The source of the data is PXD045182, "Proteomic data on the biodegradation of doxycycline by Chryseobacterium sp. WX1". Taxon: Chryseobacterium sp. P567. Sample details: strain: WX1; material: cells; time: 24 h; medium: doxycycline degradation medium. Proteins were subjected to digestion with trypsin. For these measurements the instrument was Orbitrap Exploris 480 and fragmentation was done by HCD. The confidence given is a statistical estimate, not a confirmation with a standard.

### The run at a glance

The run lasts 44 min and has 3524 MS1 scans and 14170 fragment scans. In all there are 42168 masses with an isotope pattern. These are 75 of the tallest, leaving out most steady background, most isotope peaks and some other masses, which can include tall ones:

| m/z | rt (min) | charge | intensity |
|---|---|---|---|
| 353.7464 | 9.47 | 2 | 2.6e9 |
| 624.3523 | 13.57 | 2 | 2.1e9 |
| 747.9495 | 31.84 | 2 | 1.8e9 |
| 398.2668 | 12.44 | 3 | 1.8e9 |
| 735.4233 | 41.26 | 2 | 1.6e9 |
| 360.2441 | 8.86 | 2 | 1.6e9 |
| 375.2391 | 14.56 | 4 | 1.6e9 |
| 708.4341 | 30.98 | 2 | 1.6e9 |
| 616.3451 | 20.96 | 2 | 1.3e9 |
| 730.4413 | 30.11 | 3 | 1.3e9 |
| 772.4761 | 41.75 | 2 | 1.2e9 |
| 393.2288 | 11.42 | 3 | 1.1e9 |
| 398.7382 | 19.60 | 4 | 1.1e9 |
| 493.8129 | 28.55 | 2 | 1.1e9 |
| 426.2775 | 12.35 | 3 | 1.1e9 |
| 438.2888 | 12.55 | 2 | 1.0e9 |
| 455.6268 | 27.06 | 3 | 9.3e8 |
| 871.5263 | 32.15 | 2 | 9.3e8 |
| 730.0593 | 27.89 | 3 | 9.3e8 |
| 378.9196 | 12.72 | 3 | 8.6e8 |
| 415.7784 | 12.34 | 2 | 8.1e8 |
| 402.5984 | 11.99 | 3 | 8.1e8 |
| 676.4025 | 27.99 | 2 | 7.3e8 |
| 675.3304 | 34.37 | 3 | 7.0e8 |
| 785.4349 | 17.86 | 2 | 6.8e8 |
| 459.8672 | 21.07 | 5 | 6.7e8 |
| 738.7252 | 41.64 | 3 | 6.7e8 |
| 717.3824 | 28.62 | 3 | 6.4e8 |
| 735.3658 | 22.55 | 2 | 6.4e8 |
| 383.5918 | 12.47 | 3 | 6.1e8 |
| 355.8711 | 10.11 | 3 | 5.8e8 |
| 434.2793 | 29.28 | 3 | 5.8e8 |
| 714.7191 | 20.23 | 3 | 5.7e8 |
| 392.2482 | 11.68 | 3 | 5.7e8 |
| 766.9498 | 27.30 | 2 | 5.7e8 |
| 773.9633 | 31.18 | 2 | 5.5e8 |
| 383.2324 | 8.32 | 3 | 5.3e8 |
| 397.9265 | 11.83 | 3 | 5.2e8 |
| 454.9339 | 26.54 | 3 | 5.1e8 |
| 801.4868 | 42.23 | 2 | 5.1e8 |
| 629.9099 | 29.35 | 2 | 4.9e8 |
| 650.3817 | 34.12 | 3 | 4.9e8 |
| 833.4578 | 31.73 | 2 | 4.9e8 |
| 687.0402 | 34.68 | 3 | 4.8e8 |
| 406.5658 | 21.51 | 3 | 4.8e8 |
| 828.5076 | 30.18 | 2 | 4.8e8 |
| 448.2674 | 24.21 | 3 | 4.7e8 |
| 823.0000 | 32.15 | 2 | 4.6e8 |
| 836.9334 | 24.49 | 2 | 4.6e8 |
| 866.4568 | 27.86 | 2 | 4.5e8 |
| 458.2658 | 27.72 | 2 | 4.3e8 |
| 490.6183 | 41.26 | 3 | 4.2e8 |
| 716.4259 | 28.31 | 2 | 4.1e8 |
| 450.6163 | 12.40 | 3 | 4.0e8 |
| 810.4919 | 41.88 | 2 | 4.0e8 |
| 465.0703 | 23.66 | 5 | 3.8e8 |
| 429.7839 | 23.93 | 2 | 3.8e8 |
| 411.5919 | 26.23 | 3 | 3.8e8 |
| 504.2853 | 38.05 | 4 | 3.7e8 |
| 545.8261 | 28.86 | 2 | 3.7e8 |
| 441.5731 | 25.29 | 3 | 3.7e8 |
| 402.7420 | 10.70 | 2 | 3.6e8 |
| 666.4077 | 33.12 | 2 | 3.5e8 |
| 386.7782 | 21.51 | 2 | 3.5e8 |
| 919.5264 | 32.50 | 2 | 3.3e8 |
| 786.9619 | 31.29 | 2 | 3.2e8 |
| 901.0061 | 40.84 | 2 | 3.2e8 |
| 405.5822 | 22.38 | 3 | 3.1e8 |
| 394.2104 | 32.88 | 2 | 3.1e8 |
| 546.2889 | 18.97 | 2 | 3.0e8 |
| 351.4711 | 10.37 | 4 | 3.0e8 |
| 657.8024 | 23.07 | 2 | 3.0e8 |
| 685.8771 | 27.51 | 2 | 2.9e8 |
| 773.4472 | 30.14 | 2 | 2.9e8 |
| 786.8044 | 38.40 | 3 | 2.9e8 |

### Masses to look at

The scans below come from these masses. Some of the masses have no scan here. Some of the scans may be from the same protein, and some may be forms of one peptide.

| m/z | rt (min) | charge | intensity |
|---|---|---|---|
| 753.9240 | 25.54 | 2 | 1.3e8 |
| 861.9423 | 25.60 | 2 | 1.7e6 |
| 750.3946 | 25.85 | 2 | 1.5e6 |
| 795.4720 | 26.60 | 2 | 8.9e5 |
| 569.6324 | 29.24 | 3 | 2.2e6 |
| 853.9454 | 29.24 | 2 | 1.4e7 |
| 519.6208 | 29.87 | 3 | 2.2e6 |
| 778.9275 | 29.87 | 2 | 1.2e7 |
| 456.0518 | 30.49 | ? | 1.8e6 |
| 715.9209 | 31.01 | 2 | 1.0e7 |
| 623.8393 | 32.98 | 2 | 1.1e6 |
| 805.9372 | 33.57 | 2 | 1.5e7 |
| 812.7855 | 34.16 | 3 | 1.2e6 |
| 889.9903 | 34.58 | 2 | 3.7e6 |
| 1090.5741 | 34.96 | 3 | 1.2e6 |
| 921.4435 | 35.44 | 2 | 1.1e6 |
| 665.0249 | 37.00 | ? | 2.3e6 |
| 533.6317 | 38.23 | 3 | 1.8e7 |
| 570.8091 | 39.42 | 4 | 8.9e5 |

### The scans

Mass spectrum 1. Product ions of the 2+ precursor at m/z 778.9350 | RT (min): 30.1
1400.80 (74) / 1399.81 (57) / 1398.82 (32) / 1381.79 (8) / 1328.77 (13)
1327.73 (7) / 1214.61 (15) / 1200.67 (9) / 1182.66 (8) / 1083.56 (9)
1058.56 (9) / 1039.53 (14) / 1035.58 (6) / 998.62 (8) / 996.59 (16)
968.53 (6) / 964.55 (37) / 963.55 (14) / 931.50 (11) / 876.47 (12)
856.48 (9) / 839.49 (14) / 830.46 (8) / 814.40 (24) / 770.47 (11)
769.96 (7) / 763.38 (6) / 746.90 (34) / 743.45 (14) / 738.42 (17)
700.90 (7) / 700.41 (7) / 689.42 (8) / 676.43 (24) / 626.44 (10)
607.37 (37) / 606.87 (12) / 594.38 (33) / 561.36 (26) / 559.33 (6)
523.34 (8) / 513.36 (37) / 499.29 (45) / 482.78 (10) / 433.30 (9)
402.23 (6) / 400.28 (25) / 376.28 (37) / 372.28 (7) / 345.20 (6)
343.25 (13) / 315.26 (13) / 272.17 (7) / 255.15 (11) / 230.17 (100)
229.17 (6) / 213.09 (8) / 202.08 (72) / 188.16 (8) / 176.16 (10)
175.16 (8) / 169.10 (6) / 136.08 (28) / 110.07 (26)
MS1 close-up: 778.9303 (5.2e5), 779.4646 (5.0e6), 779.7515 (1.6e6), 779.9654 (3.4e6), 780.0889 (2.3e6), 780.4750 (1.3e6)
Rank 1: (tmt)-ITALDGEEINPR (long shot)
Source protein: Tricorn protease homolog (EU348_13715, A0A411DP80, Chryseobacterium indologenes), if the peptide is right
Annotated peaks: 230.17: tag ion; 255.15: y(2)-NH3; 272.17: y(2); 315.26: a(1); 343.25: b(1); 743.45: b(5); 814.40: y(7); 1058.56: b(8); 1214.61: y(11)

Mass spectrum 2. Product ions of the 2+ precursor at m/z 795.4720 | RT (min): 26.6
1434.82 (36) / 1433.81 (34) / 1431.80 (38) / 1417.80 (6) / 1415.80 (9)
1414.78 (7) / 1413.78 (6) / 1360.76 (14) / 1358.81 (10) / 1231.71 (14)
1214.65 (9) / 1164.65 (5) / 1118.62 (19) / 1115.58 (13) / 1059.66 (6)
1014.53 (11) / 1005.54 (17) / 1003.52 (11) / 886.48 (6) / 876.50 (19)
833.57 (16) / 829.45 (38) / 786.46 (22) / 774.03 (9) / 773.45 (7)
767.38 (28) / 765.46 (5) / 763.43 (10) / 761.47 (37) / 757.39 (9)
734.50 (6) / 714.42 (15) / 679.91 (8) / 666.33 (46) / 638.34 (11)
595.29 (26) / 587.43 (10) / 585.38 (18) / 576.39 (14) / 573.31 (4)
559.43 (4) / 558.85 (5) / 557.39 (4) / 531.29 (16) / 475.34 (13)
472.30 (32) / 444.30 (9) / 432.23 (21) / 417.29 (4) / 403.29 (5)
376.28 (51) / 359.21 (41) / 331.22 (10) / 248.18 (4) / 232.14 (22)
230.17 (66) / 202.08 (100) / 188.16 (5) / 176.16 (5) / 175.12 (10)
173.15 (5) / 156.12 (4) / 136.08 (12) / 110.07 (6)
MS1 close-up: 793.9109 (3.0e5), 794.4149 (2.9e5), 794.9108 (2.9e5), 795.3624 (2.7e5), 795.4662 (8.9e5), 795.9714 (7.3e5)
Rank 1: (tmt)-K(tmt)FVPEGIEGR (near certain)
Source protein: Inosine-5'-monophosphate dehydrogenase (guaB, A0A411DHV2, Chryseobacterium indologenes)
Annotated peaks: 175.12: y(1); 230.17: tag ion; 232.14: y(2); 531.29: y(5); 558.85: b(6)(2+); 559.43: a(1); 587.43: b(1); 679.91: b(8)(2+); 734.50: b(2); 757.39: y(7); 833.57: b(3); 1003.52: y(9); 1059.66: b(5); 1358.81: b(8)

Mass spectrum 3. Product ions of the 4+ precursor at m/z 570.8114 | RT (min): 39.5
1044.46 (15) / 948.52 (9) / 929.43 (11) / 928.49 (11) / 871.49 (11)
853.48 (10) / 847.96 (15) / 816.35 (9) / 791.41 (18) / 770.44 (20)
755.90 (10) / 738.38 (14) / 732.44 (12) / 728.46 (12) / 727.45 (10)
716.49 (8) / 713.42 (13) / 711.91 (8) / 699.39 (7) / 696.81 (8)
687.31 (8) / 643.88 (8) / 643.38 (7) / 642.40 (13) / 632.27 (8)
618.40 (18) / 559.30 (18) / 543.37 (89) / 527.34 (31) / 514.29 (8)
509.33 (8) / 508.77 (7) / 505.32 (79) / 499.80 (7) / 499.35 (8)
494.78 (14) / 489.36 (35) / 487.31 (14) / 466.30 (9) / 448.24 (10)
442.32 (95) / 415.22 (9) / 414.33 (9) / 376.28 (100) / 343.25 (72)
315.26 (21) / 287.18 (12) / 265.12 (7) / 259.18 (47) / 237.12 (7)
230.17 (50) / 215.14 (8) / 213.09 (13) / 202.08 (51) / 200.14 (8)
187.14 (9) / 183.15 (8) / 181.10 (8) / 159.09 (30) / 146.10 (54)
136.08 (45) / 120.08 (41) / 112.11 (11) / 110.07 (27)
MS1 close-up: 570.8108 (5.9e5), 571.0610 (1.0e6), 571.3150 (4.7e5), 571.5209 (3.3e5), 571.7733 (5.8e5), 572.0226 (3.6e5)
Rank 1: (tmt)-LP(ox)AWGTYTLDGQNLEK(tmt) (toss-up); (tmt)-LPAW(ox)GTYTLDGQNLEK(tmt) (long shot)
Positional isomers that this scan does not fully resolve.
Source protein: Tricorn protease homolog (EU348_13715, A0A411DP80, Chryseobacterium indologenes), if the peptide is right
Annotated peaks under the best match: 136.08: Y immonium; 159.09: W immonium; 230.17: tag ion; 315.26: a(1); 343.25: b(1); 376.28: y(1); 487.31: y(2)-H2O; 499.35: a(3); 505.32: y(2); 509.33: b(3)-H2O; 527.34: b(3); 618.40: y(3); 713.42: b(4); 732.44: y(4); 755.90: y(11)(2+); 770.44: b(5); 853.48: b(6)-H2O; 871.49: b(6)

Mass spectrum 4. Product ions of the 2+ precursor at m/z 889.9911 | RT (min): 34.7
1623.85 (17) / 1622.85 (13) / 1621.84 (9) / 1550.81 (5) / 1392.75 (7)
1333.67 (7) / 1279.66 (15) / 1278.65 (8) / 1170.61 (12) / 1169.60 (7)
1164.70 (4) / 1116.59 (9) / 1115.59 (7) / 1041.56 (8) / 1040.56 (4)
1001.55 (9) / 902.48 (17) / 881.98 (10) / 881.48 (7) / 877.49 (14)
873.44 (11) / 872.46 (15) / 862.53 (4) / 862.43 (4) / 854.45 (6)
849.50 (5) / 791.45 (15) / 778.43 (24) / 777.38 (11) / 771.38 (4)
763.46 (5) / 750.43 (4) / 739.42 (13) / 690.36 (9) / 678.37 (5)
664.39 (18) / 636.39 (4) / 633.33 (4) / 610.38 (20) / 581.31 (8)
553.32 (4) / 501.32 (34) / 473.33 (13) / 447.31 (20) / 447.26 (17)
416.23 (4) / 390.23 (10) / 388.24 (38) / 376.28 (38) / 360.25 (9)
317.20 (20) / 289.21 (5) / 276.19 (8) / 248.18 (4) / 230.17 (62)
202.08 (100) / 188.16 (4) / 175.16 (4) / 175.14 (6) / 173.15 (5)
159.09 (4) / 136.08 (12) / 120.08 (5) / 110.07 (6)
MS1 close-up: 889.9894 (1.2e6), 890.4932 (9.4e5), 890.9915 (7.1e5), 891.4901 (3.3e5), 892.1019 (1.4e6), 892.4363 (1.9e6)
Rank 1: (tmt)-SAIYNVYEYAK(tmt) (near certain)
Source protein: Inosine-5'-monophosphate dehydrogenase (guaB, A0A411DHV2, Chryseobacterium indologenes)
Annotated peaks: 136.08: Y immonium; 230.17: tag ion; 289.21: a(1); 317.20: b(1); 360.25: a(2); 376.28: y(1); 388.24: b(2); 447.31: y(2); 473.33: a(3); 501.32: b(3); 610.38: y(3); 636.39: a(4); 664.39: b(4); 739.42: y(4); 750.43: a(5); 778.43: b(5); 849.50: a(6); 877.49: b(6); 881.48: p-NH3(2+); 881.98: p-NH3(2+) isotope; 902.48: y(5); 1001.55: y(6); 1040.56: b(7); 1115.59: y(7); 1116.59: y(7) isotope; 1169.60: b(8); 1278.65: y(8)

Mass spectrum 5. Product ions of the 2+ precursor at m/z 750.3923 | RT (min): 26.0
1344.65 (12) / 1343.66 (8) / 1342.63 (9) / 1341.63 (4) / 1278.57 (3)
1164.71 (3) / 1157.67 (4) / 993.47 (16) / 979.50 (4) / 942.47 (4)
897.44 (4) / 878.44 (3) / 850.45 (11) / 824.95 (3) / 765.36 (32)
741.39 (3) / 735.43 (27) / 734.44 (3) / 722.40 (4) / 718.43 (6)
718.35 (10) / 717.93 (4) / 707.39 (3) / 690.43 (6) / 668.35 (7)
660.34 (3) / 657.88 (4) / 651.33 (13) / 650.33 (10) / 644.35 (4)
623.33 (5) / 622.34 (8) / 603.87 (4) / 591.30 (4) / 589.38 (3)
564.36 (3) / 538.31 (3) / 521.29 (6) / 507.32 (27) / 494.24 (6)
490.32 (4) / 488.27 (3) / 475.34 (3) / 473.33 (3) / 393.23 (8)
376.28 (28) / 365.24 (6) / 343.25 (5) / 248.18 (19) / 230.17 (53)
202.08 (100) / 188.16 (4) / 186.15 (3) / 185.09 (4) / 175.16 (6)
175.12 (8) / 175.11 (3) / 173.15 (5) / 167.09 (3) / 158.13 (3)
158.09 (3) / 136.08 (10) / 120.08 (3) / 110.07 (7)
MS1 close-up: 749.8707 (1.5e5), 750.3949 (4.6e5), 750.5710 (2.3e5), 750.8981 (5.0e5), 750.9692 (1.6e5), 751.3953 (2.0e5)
Rank 1: (tmt)-YQEN(deam)LDMK(tmt) (near certain)
Source protein: Inosine-5'-monophosphate dehydrogenase (guaB, A0A411DHV2, Chryseobacterium indologenes)
Annotated peaks: 136.08: Y immonium; 230.17: tag ion; 365.24: a(1); 376.28: y(1); 393.23: b(1); 507.32: y(2); 521.29: b(2); 622.34: y(3); 650.33: b(3); 735.43: y(4); 741.39: p-H2O(2+); 765.36: b(4); 850.45: y(5); 878.44: b(5); 979.50: y(6); 993.47: b(6)

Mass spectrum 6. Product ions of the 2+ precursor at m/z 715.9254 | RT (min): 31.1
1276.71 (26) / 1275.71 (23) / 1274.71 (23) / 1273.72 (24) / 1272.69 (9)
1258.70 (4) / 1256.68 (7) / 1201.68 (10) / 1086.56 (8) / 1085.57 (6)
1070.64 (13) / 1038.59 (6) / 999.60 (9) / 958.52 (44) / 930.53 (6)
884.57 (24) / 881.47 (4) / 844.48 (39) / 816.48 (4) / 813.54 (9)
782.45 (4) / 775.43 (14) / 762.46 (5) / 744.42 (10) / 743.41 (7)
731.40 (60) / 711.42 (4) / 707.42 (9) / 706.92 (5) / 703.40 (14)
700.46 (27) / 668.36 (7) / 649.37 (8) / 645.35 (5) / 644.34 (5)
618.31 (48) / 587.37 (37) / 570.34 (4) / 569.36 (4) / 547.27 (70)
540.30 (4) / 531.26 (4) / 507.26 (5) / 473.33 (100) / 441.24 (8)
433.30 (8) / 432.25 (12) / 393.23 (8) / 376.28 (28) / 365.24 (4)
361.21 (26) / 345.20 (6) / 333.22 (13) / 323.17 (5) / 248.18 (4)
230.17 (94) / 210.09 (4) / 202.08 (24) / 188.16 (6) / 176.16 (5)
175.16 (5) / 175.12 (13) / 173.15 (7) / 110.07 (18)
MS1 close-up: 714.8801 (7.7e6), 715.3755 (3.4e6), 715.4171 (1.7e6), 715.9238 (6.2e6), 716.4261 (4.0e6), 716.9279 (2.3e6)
Rank 1: (tmt)-MADAIINPK(tmt) (near certain)
Source protein: Insulinase family protein (EU348_15440, A0A411DQ42, Chryseobacterium indologenes)
Annotated peaks: 230.17: tag ion; 333.22: a(1); 361.21: b(1); 376.28: y(1); 432.25: b(2); 473.33: y(2); 547.27: b(3); 569.36: y(3)-H2O; 570.34: y(3)-NH3; 587.37: y(3); 618.31: b(4); 700.46: y(4); 703.40: a(5); 706.92: p-H2O(2+); 707.42: p-H2O(2+) isotope; 731.40: b(5); 813.54: y(5); 816.48: a(6); 844.48: b(6); 884.57: y(6); 930.53: a(7); 958.52: b(7); 999.60: y(7); 1070.64: y(8)

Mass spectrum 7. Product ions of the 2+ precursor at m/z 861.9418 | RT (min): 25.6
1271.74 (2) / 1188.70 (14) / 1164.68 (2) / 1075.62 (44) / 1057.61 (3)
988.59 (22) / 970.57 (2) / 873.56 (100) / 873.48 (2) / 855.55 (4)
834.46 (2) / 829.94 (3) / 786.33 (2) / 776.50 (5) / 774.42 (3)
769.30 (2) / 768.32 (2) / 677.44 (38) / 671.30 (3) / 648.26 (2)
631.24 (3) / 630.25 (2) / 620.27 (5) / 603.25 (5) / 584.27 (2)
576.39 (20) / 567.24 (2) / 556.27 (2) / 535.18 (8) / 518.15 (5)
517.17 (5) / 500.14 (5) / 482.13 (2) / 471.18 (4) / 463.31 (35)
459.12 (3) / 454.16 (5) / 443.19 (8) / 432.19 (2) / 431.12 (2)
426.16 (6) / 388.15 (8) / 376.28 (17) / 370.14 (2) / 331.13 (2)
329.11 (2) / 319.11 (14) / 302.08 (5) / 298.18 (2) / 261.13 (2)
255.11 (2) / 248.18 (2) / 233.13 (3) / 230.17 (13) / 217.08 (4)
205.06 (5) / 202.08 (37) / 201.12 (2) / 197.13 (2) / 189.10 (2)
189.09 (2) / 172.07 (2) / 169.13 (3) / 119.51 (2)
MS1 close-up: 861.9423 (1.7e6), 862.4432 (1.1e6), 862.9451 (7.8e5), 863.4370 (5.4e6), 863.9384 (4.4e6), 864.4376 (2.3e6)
Rank 1: SENGM(ox)ISDPVTLSK(tmt) (near certain)
Source protein: Inosine-5'-monophosphate dehydrogenase (guaB, A0A411DHV2, Chryseobacterium indologenes)
Annotated peaks: 169.13: internal PV-CO; 172.07: internal NG; 189.09: a(2); 197.13: internal PV; 201.12: internal IS; 205.06: internal GM(ox); 217.08: b(2); 230.17: tag ion; 233.13: internal M(ox)I-CO; 261.13: internal M(ox)I; 298.18: internal PVT; 319.11: internal NGM(ox); 331.13: b(3); 370.14: b(4)-H2O; 376.28: y(1); 388.15: b(4); 432.19: internal NGM(ox)I; 463.31: y(2); 471.18: b(5)-CH4SO; 517.17: b(5)-H2O; 518.15: b(5)-NH3; 535.18: b(5); 576.39: y(3); 584.27: b(6)-CH4SO; 620.27: a(6); 630.25: b(6)-H2O; 631.24: b(6)-NH3; 648.26: b(6); 671.30: b(7)-CH4SO; 677.44: y(4); 776.50: y(5); 786.33: b(8)-CH4SO; 829.94: p-CH4SO(2+); 855.55: y(6)-H2O; 873.56: y(6); 970.57: y(7)-H2O; 988.59: y(7); 1057.61: y(8)-H2O; 1075.62: y(8); 1188.70: y(9); 1271.74: y(10)-CH4SO

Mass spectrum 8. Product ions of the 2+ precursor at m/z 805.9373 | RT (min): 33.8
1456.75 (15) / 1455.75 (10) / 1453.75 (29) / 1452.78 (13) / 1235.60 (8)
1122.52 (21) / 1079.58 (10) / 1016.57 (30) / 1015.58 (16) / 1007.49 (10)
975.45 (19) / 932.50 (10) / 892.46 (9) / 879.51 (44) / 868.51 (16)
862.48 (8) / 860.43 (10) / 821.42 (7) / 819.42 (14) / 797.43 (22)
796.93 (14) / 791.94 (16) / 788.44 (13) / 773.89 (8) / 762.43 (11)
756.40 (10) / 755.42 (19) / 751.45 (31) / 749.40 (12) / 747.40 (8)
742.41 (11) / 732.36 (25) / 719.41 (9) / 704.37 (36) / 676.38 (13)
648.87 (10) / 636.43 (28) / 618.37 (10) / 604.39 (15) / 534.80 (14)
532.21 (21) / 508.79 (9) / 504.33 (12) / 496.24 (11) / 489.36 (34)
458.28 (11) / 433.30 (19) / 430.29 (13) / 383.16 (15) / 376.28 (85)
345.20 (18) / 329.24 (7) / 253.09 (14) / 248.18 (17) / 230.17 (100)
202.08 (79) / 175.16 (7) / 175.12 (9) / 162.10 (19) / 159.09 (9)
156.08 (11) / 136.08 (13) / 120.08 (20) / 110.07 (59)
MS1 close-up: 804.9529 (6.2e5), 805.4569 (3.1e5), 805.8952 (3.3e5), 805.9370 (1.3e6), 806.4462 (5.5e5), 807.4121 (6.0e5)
Rank 1: (tmt)-DIFSEAN(deam)DLK(tmt) (near certain)
Source protein: cytochrome-c oxidase (ccoN, A0A411DP13, Chryseobacterium indologenes)
Annotated peaks: 120.08: F immonium; 230.17: tag ion; 345.20: b(1); 376.28: y(1); 430.29: a(2); 458.28: b(2); 489.36: y(2); 604.39: y(3); 719.41: y(4); 796.93: p-H2O(2+); 797.43: p-NH3(2+); 821.42: b(5); 892.46: b(6); 1007.49: b(7); 1122.52: b(8); 1235.60: b(9)

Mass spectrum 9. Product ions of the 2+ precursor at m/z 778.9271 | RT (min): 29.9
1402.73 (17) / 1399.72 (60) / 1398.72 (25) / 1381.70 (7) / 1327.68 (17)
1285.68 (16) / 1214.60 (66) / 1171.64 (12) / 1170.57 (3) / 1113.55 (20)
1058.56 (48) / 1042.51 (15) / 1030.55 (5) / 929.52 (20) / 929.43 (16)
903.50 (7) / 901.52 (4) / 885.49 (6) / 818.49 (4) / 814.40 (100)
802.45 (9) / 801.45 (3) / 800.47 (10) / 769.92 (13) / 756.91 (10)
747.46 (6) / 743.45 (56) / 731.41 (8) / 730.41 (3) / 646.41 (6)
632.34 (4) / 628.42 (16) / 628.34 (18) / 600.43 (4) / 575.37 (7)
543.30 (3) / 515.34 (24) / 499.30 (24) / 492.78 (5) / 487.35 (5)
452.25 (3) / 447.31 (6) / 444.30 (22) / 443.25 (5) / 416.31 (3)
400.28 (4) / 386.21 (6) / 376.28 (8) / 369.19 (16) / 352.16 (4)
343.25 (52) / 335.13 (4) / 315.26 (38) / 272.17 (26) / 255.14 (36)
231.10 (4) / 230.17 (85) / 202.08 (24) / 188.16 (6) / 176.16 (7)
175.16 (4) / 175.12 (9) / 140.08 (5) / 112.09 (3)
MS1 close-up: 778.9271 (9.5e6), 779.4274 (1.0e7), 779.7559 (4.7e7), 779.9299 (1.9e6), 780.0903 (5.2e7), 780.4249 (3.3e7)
Rank 1: (tmt)-ITALDGEEINPR (near certain)
Source protein: Tricorn protease homolog (EU348_13715, A0A411DP80, Chryseobacterium indologenes)
Annotated peaks: 112.09: R-NH3 immonium; 175.12: y(1); 230.17: tag ion; 255.14: y(2)-NH3; 272.17: y(2); 315.26: a(1); 343.25: b(1); 369.19: y(3)-NH3; 386.21: y(3); 416.31: a(2); 444.30: b(2); 487.35: a(3); 499.30: y(4); 515.34: b(3); 600.43: a(4); 628.34: y(5); 628.42: b(4); 743.45: b(5); 769.92: p-H2O(2+); 800.47: b(6); 814.40: y(7); 901.52: a(7); 929.43: y(8); 929.52: b(7); 1042.51: y(9); 1058.56: b(8); 1113.55: y(10); 1171.64: b(9); 1214.60: y(11); 1285.68: b(10)

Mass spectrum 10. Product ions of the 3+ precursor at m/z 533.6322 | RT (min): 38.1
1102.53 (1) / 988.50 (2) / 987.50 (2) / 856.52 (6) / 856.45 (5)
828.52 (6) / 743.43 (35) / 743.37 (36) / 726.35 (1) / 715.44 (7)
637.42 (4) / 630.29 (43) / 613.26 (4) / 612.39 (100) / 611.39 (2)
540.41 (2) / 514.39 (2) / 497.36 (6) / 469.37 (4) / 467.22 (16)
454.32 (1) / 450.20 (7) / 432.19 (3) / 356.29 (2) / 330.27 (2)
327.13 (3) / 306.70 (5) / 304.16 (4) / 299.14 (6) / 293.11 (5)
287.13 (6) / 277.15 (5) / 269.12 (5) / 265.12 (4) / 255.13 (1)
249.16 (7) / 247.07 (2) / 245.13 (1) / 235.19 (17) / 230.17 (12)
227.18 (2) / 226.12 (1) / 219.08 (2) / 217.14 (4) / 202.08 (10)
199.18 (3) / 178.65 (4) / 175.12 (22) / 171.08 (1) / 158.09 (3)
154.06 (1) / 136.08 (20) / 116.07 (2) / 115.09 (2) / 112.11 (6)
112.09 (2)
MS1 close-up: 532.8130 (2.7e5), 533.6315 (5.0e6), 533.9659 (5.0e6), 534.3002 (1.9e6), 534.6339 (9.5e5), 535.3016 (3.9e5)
Rank 1: no peptide assigned

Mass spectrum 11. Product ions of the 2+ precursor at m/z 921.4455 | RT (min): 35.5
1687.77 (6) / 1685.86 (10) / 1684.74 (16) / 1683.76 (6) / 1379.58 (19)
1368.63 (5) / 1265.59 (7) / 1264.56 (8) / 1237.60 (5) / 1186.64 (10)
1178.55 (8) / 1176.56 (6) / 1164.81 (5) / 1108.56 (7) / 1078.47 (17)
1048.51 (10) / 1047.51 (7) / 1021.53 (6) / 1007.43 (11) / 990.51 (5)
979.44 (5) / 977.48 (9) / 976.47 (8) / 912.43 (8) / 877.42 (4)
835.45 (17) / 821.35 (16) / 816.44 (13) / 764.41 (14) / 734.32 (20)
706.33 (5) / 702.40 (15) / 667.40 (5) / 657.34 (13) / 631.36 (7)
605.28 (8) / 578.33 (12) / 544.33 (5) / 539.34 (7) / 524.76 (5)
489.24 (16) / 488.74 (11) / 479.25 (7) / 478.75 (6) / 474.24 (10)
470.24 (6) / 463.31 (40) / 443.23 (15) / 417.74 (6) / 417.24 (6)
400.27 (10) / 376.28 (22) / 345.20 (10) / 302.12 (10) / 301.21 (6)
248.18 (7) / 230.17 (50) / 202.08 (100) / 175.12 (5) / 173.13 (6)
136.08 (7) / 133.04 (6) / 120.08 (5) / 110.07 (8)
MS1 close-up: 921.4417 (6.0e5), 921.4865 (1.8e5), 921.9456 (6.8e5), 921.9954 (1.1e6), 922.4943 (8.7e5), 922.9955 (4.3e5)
Rank 1: (tmt)-DEMESWAWDSK(tmt) (near certain)
Source protein: Tricorn protease homolog (EU348_13715, A0A411DP80, Chryseobacterium indologenes)
Annotated peaks: 230.17: tag ion; 345.20: b(1); 376.28: y(1); 463.31: y(2); 474.24: b(2); 578.33: y(3); 605.28: b(3); 706.33: a(4); 734.32: b(4); 764.41: y(4); 821.35: b(5); 835.45: y(5); 912.43: p-H2O(2+); 979.44: a(6); 1007.43: b(6); 1021.53: y(6); 1078.47: b(7); 1108.56: y(7); 1237.60: y(8); 1368.63: y(9); 1379.58: b(9)

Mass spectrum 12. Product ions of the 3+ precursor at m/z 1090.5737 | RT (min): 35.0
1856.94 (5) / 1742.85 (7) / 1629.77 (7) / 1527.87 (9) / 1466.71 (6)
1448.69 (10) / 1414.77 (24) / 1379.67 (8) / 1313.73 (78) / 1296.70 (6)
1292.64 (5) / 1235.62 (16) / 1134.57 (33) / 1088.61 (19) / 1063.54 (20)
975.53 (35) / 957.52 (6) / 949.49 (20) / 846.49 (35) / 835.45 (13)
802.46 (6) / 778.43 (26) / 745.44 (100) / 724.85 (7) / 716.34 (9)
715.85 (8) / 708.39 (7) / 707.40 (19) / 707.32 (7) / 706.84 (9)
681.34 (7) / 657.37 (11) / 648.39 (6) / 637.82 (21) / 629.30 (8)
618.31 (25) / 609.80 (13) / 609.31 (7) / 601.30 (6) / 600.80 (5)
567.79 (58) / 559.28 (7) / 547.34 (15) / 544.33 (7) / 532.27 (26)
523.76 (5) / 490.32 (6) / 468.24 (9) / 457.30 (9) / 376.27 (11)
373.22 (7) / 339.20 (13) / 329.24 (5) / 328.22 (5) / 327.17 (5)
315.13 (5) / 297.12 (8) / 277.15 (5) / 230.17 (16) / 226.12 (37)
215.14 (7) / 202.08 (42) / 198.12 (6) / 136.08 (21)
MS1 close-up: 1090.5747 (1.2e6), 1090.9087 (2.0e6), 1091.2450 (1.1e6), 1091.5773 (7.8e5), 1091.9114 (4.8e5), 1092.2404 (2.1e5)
Rank 1: (tmt)-VQSYAGNNATGSSYLITPQIETPTGNK(tmt) (near certain)
Source protein: T9SS type A sorting domain-containing protein (EU348_08875, A0A411DLN2, Chryseobacterium indologenes)
Annotated peaks: 136.08: Y immonium; 198.12: internal PQ-CO; 215.14: internal IT; 226.12: internal PQ; 230.17: tag ion; 277.15: internal YL; 327.17: internal TPQ; 328.22: internal LIT; 329.24: b(1); 339.20: internal PQI; 373.22: y(5)(2+); 376.27: y(1); 457.30: b(2); 468.24: internal PQIE; 490.32: y(2); 544.33: b(3); 547.34: y(3); 648.39: y(4); 657.37: y(10)(2+); 745.44: y(5); 778.43: b(5); 835.45: b(6); 846.49: y(6); 949.49: b(7); 957.52: y(7)-H2O; 975.53: y(7); 1063.54: b(8); 1088.61: y(8); 1134.57: b(9); 1235.62: b(10); 1292.64: b(11); 1296.70: y(10)-NH3; 1313.73: y(10); 1379.67: b(12); 1414.77: y(11); 1448.69: b(13)-H2O; 1466.71: b(13); 1527.87: y(12); 1629.77: b(14); 1742.85: b(15)

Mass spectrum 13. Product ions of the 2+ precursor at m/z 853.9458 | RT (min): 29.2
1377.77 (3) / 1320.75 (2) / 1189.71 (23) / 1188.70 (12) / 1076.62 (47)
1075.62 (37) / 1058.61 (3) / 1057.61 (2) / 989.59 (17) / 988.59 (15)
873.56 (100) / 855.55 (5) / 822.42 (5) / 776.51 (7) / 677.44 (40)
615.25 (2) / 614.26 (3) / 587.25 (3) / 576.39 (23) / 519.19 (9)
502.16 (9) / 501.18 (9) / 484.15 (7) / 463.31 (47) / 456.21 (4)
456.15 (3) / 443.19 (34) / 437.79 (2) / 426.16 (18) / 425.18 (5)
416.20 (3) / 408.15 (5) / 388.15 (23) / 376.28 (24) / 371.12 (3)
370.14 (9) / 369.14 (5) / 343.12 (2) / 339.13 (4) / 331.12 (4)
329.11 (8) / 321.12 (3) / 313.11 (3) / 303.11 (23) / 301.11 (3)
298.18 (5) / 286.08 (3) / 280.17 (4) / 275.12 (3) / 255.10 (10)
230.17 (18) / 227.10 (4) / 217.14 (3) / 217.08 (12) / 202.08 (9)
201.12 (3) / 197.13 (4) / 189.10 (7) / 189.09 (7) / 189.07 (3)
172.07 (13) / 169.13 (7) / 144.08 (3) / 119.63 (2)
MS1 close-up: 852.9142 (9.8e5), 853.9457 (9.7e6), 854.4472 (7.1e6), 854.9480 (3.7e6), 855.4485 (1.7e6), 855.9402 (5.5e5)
Against scan 7, this peptide measures about 15.99 Da lighter. The peaks in common include scan 7's y(2), y(3), y(4), y(5), y(6), y(7), y(8) and y(9). Shifted by that mass: that scan's b(5) to 519.19.
Rank 1: SENGMISDPVTLSK(tmt) (near certain)
Source protein: Inosine-5'-monophosphate dehydrogenase (guaB, A0A411DHV2, Chryseobacterium indologenes)
Annotated peaks: 144.08: internal NG-CO; 169.13: internal PV-CO; 172.07: internal NG; 189.07: internal GM; 189.09: a(2); 197.13: internal PV; 201.12: internal IS; 217.08: b(2); 230.17: tag ion; 280.17: internal PVT-H2O; 298.18: internal PVT; 301.11: internal ENG; 303.11: internal NGM; 313.11: b(3)-H2O; 331.12: b(3); 370.14: b(4)-H2O; 371.12: b(4)-NH3; 376.28: y(1); 388.15: b(4); 416.20: internal NGMI; 463.31: y(2); 501.18: b(5)-H2O; 502.16: b(5)-NH3; 519.19: b(5); 576.39: y(3); 614.26: b(6)-H2O; 615.25: b(6)-NH3; 677.44: y(4); 776.51: y(5); 855.55: y(6)-H2O; 873.56: y(6); 988.59: y(7); 989.59: y(7) isotope; 1057.61: y(8)-H2O; 1058.61: y(8)-H2O isotope; 1075.62: y(8); 1076.62: y(8) isotope; 1188.70: y(9)

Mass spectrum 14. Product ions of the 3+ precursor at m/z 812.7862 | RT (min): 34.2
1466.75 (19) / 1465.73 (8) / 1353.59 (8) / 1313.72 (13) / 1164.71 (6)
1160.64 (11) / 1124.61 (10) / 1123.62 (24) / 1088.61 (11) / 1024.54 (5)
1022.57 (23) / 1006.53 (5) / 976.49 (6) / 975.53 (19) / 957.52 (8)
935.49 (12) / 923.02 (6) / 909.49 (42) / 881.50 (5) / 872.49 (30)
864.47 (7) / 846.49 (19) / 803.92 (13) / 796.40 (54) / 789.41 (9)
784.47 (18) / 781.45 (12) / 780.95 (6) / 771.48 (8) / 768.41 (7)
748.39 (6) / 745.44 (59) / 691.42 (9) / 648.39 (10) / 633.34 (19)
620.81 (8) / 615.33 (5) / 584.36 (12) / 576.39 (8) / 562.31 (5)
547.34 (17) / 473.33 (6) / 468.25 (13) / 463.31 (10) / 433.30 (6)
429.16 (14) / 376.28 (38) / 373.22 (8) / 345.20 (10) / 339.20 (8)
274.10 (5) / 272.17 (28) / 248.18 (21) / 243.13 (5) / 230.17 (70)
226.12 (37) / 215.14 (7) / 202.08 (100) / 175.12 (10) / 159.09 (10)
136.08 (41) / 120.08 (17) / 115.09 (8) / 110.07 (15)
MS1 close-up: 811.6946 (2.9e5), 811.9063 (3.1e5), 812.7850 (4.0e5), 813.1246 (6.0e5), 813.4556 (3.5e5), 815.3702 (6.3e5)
Relative to scan 12, this peptide measures about 833.36 Da lighter. The peaks in common include that scan's y(3), y(4), y(5), y(5)(2+), y(6), y(7), y(8) and y(10). Moved by the same mass: that scan's b(13) to 633.34 (b(5) here), b(14) to 796.40 (b(6) here), b(15) to 909.49 (b(7) here).
Rank 1: (tmt)-ATGSSYLITPQIETPTGNK(tmt) (near certain)
Source protein: T9SS type A sorting domain-containing protein (EU348_08875, A0A411DLN2, Chryseobacterium indologenes)
Annotated peaks: 136.08: Y immonium; 230.17: tag ion; 339.20: internal PQI; 373.22: y(5)(2+); 376.28: y(1); 468.25: internal PQIE; 547.34: y(3); 615.33: b(5)-H2O; 633.34: b(5); 648.39: y(4); 745.44: y(5); 768.41: a(6); 796.40: b(6); 846.49: y(6); 881.50: a(7); 909.49: b(7); 957.52: y(7)-H2O; 975.53: y(7); 1022.57: b(8); 1088.61: y(8); 1123.62: b(9); 1313.72: y(10)

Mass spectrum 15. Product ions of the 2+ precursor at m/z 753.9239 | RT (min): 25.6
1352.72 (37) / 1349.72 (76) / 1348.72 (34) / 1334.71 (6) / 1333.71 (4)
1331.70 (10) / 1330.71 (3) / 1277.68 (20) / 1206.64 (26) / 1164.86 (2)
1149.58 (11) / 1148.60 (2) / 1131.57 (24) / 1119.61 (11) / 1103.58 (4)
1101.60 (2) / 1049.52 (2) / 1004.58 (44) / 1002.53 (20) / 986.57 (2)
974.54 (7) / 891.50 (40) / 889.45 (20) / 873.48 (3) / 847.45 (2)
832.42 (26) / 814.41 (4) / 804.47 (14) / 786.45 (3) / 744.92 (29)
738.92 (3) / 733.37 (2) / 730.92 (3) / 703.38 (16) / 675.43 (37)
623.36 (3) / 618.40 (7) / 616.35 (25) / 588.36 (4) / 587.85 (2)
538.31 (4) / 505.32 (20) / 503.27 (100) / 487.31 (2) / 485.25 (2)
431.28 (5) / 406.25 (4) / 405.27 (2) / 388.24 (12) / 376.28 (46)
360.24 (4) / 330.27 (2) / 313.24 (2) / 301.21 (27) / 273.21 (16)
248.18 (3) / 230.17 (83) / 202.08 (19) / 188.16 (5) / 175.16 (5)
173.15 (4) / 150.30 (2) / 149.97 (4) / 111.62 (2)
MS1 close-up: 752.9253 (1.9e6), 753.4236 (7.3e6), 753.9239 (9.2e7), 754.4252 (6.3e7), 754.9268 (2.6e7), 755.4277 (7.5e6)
Rank 1: (tmt)-ASDISEGLEK(tmt) (near certain)
Source protein: Insulinase family protein (EU348_15440, A0A411DQ42, Chryseobacterium indologenes)
Annotated peaks: 230.17: tag ion; 273.21: a(1); 301.21: b(1); 360.24: a(2); 376.28: y(1); 388.24: b(2); 485.25: b(3)-H2O; 487.31: y(2)-H2O; 503.27: b(3); 505.32: y(2); 588.36: a(4); 616.35: b(4); 618.40: y(3); 675.43: y(4); 703.38: b(5); 744.92: p-H2O(2+); 804.47: y(5); 814.41: b(6)-H2O; 832.42: b(6); 873.48: y(6)-H2O; 889.45: b(7); 891.50: y(6); 974.54: a(8); 986.57: y(7)-H2O; 1002.53: b(8); 1004.58: y(7); 1101.60: y(8)-H2O; 1103.58: a(9); 1119.61: y(8); 1131.57: b(9); 1206.64: y(9)

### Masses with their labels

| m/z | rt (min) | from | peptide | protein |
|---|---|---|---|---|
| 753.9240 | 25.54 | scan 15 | (tmt)-ASDISEGLEK(tmt) | Insulinase family protein (A0A411DQ42) |
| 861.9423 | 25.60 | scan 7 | SENGM(ox)ISDPVTLSK(tmt) | guaB |
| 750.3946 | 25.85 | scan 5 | (tmt)-YQEN(deam)LDMK(tmt) | guaB |
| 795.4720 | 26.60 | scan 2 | (tmt)-K(tmt)FVPEGIEGR | guaB |
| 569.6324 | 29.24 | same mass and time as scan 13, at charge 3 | SENGMISDPVTLSK(tmt) | guaB |
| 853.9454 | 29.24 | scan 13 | SENGMISDPVTLSK(tmt) | guaB |
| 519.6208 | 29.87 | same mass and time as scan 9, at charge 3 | (tmt)-ITALDGEEINPR | Tricorn protease homolog (A0A411DP80) |
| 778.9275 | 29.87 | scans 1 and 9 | (tmt)-ITALDGEEINPR | Tricorn protease homolog (A0A411DP80) |
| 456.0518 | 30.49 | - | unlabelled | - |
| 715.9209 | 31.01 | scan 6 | (tmt)-MADAIINPK(tmt) | Insulinase family protein (A0A411DQ42) |
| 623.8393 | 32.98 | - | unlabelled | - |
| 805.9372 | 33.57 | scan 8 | (tmt)-DIFSEAN(deam)DLK(tmt) | ccoN |
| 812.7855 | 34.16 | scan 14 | (tmt)-ATGSSYLITPQIETPTGNK(tmt) | T9SS type A sorting domain-containing protein (A0A411DLN2) |
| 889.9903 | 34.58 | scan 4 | (tmt)-SAIYNVYEYAK(tmt) | guaB |
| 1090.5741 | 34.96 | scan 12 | (tmt)-VQSYAGNNATGSSYLITPQIETPTGNK(tmt) | T9SS type A sorting domain-containing protein (A0A411DLN2) |
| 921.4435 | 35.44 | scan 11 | (tmt)-DEMESWAWDSK(tmt) | Tricorn protease homolog (A0A411DP80) |
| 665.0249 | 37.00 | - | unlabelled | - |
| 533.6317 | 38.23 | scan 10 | unlabelled | - |
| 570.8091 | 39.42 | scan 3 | (tmt)-LP(ox)AWGTYTLDGQNLEK(tmt) (uncertain) | Tricorn protease homolog (A0A411DP80), if the peptide is right |

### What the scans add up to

- Scans 2, 4, 5, 7 and 13: 4 peptides of Inosine-5'-monophosphate dehydrogenase (guaB, A0A411DHV2, Chryseobacterium indologenes). These scans cover residues 92-105, 144-151, 321-331 and 411-420 of its 486 residues.
- Scans 6 and 15: 2 peptides of Insulinase family protein (EU348_15440, A0A411DQ42, Chryseobacterium indologenes). These scans cover residues 137-145 and 443-452 of its 681 residues.
- Scans 9 and 11: 2 peptides of Tricorn protease homolog (EU348_13715, A0A411DP80, Chryseobacterium indologenes). These scans cover residues 59-70 and 110-120 of its 1056 residues. Scans 1 and 3 may belong here too.
- Scans 12 and 14: 2 peptides of T9SS type A sorting domain-containing protein (EU348_08875, A0A411DLN2, Chryseobacterium indologenes). These scans cover residues 71-97 of its 268 residues.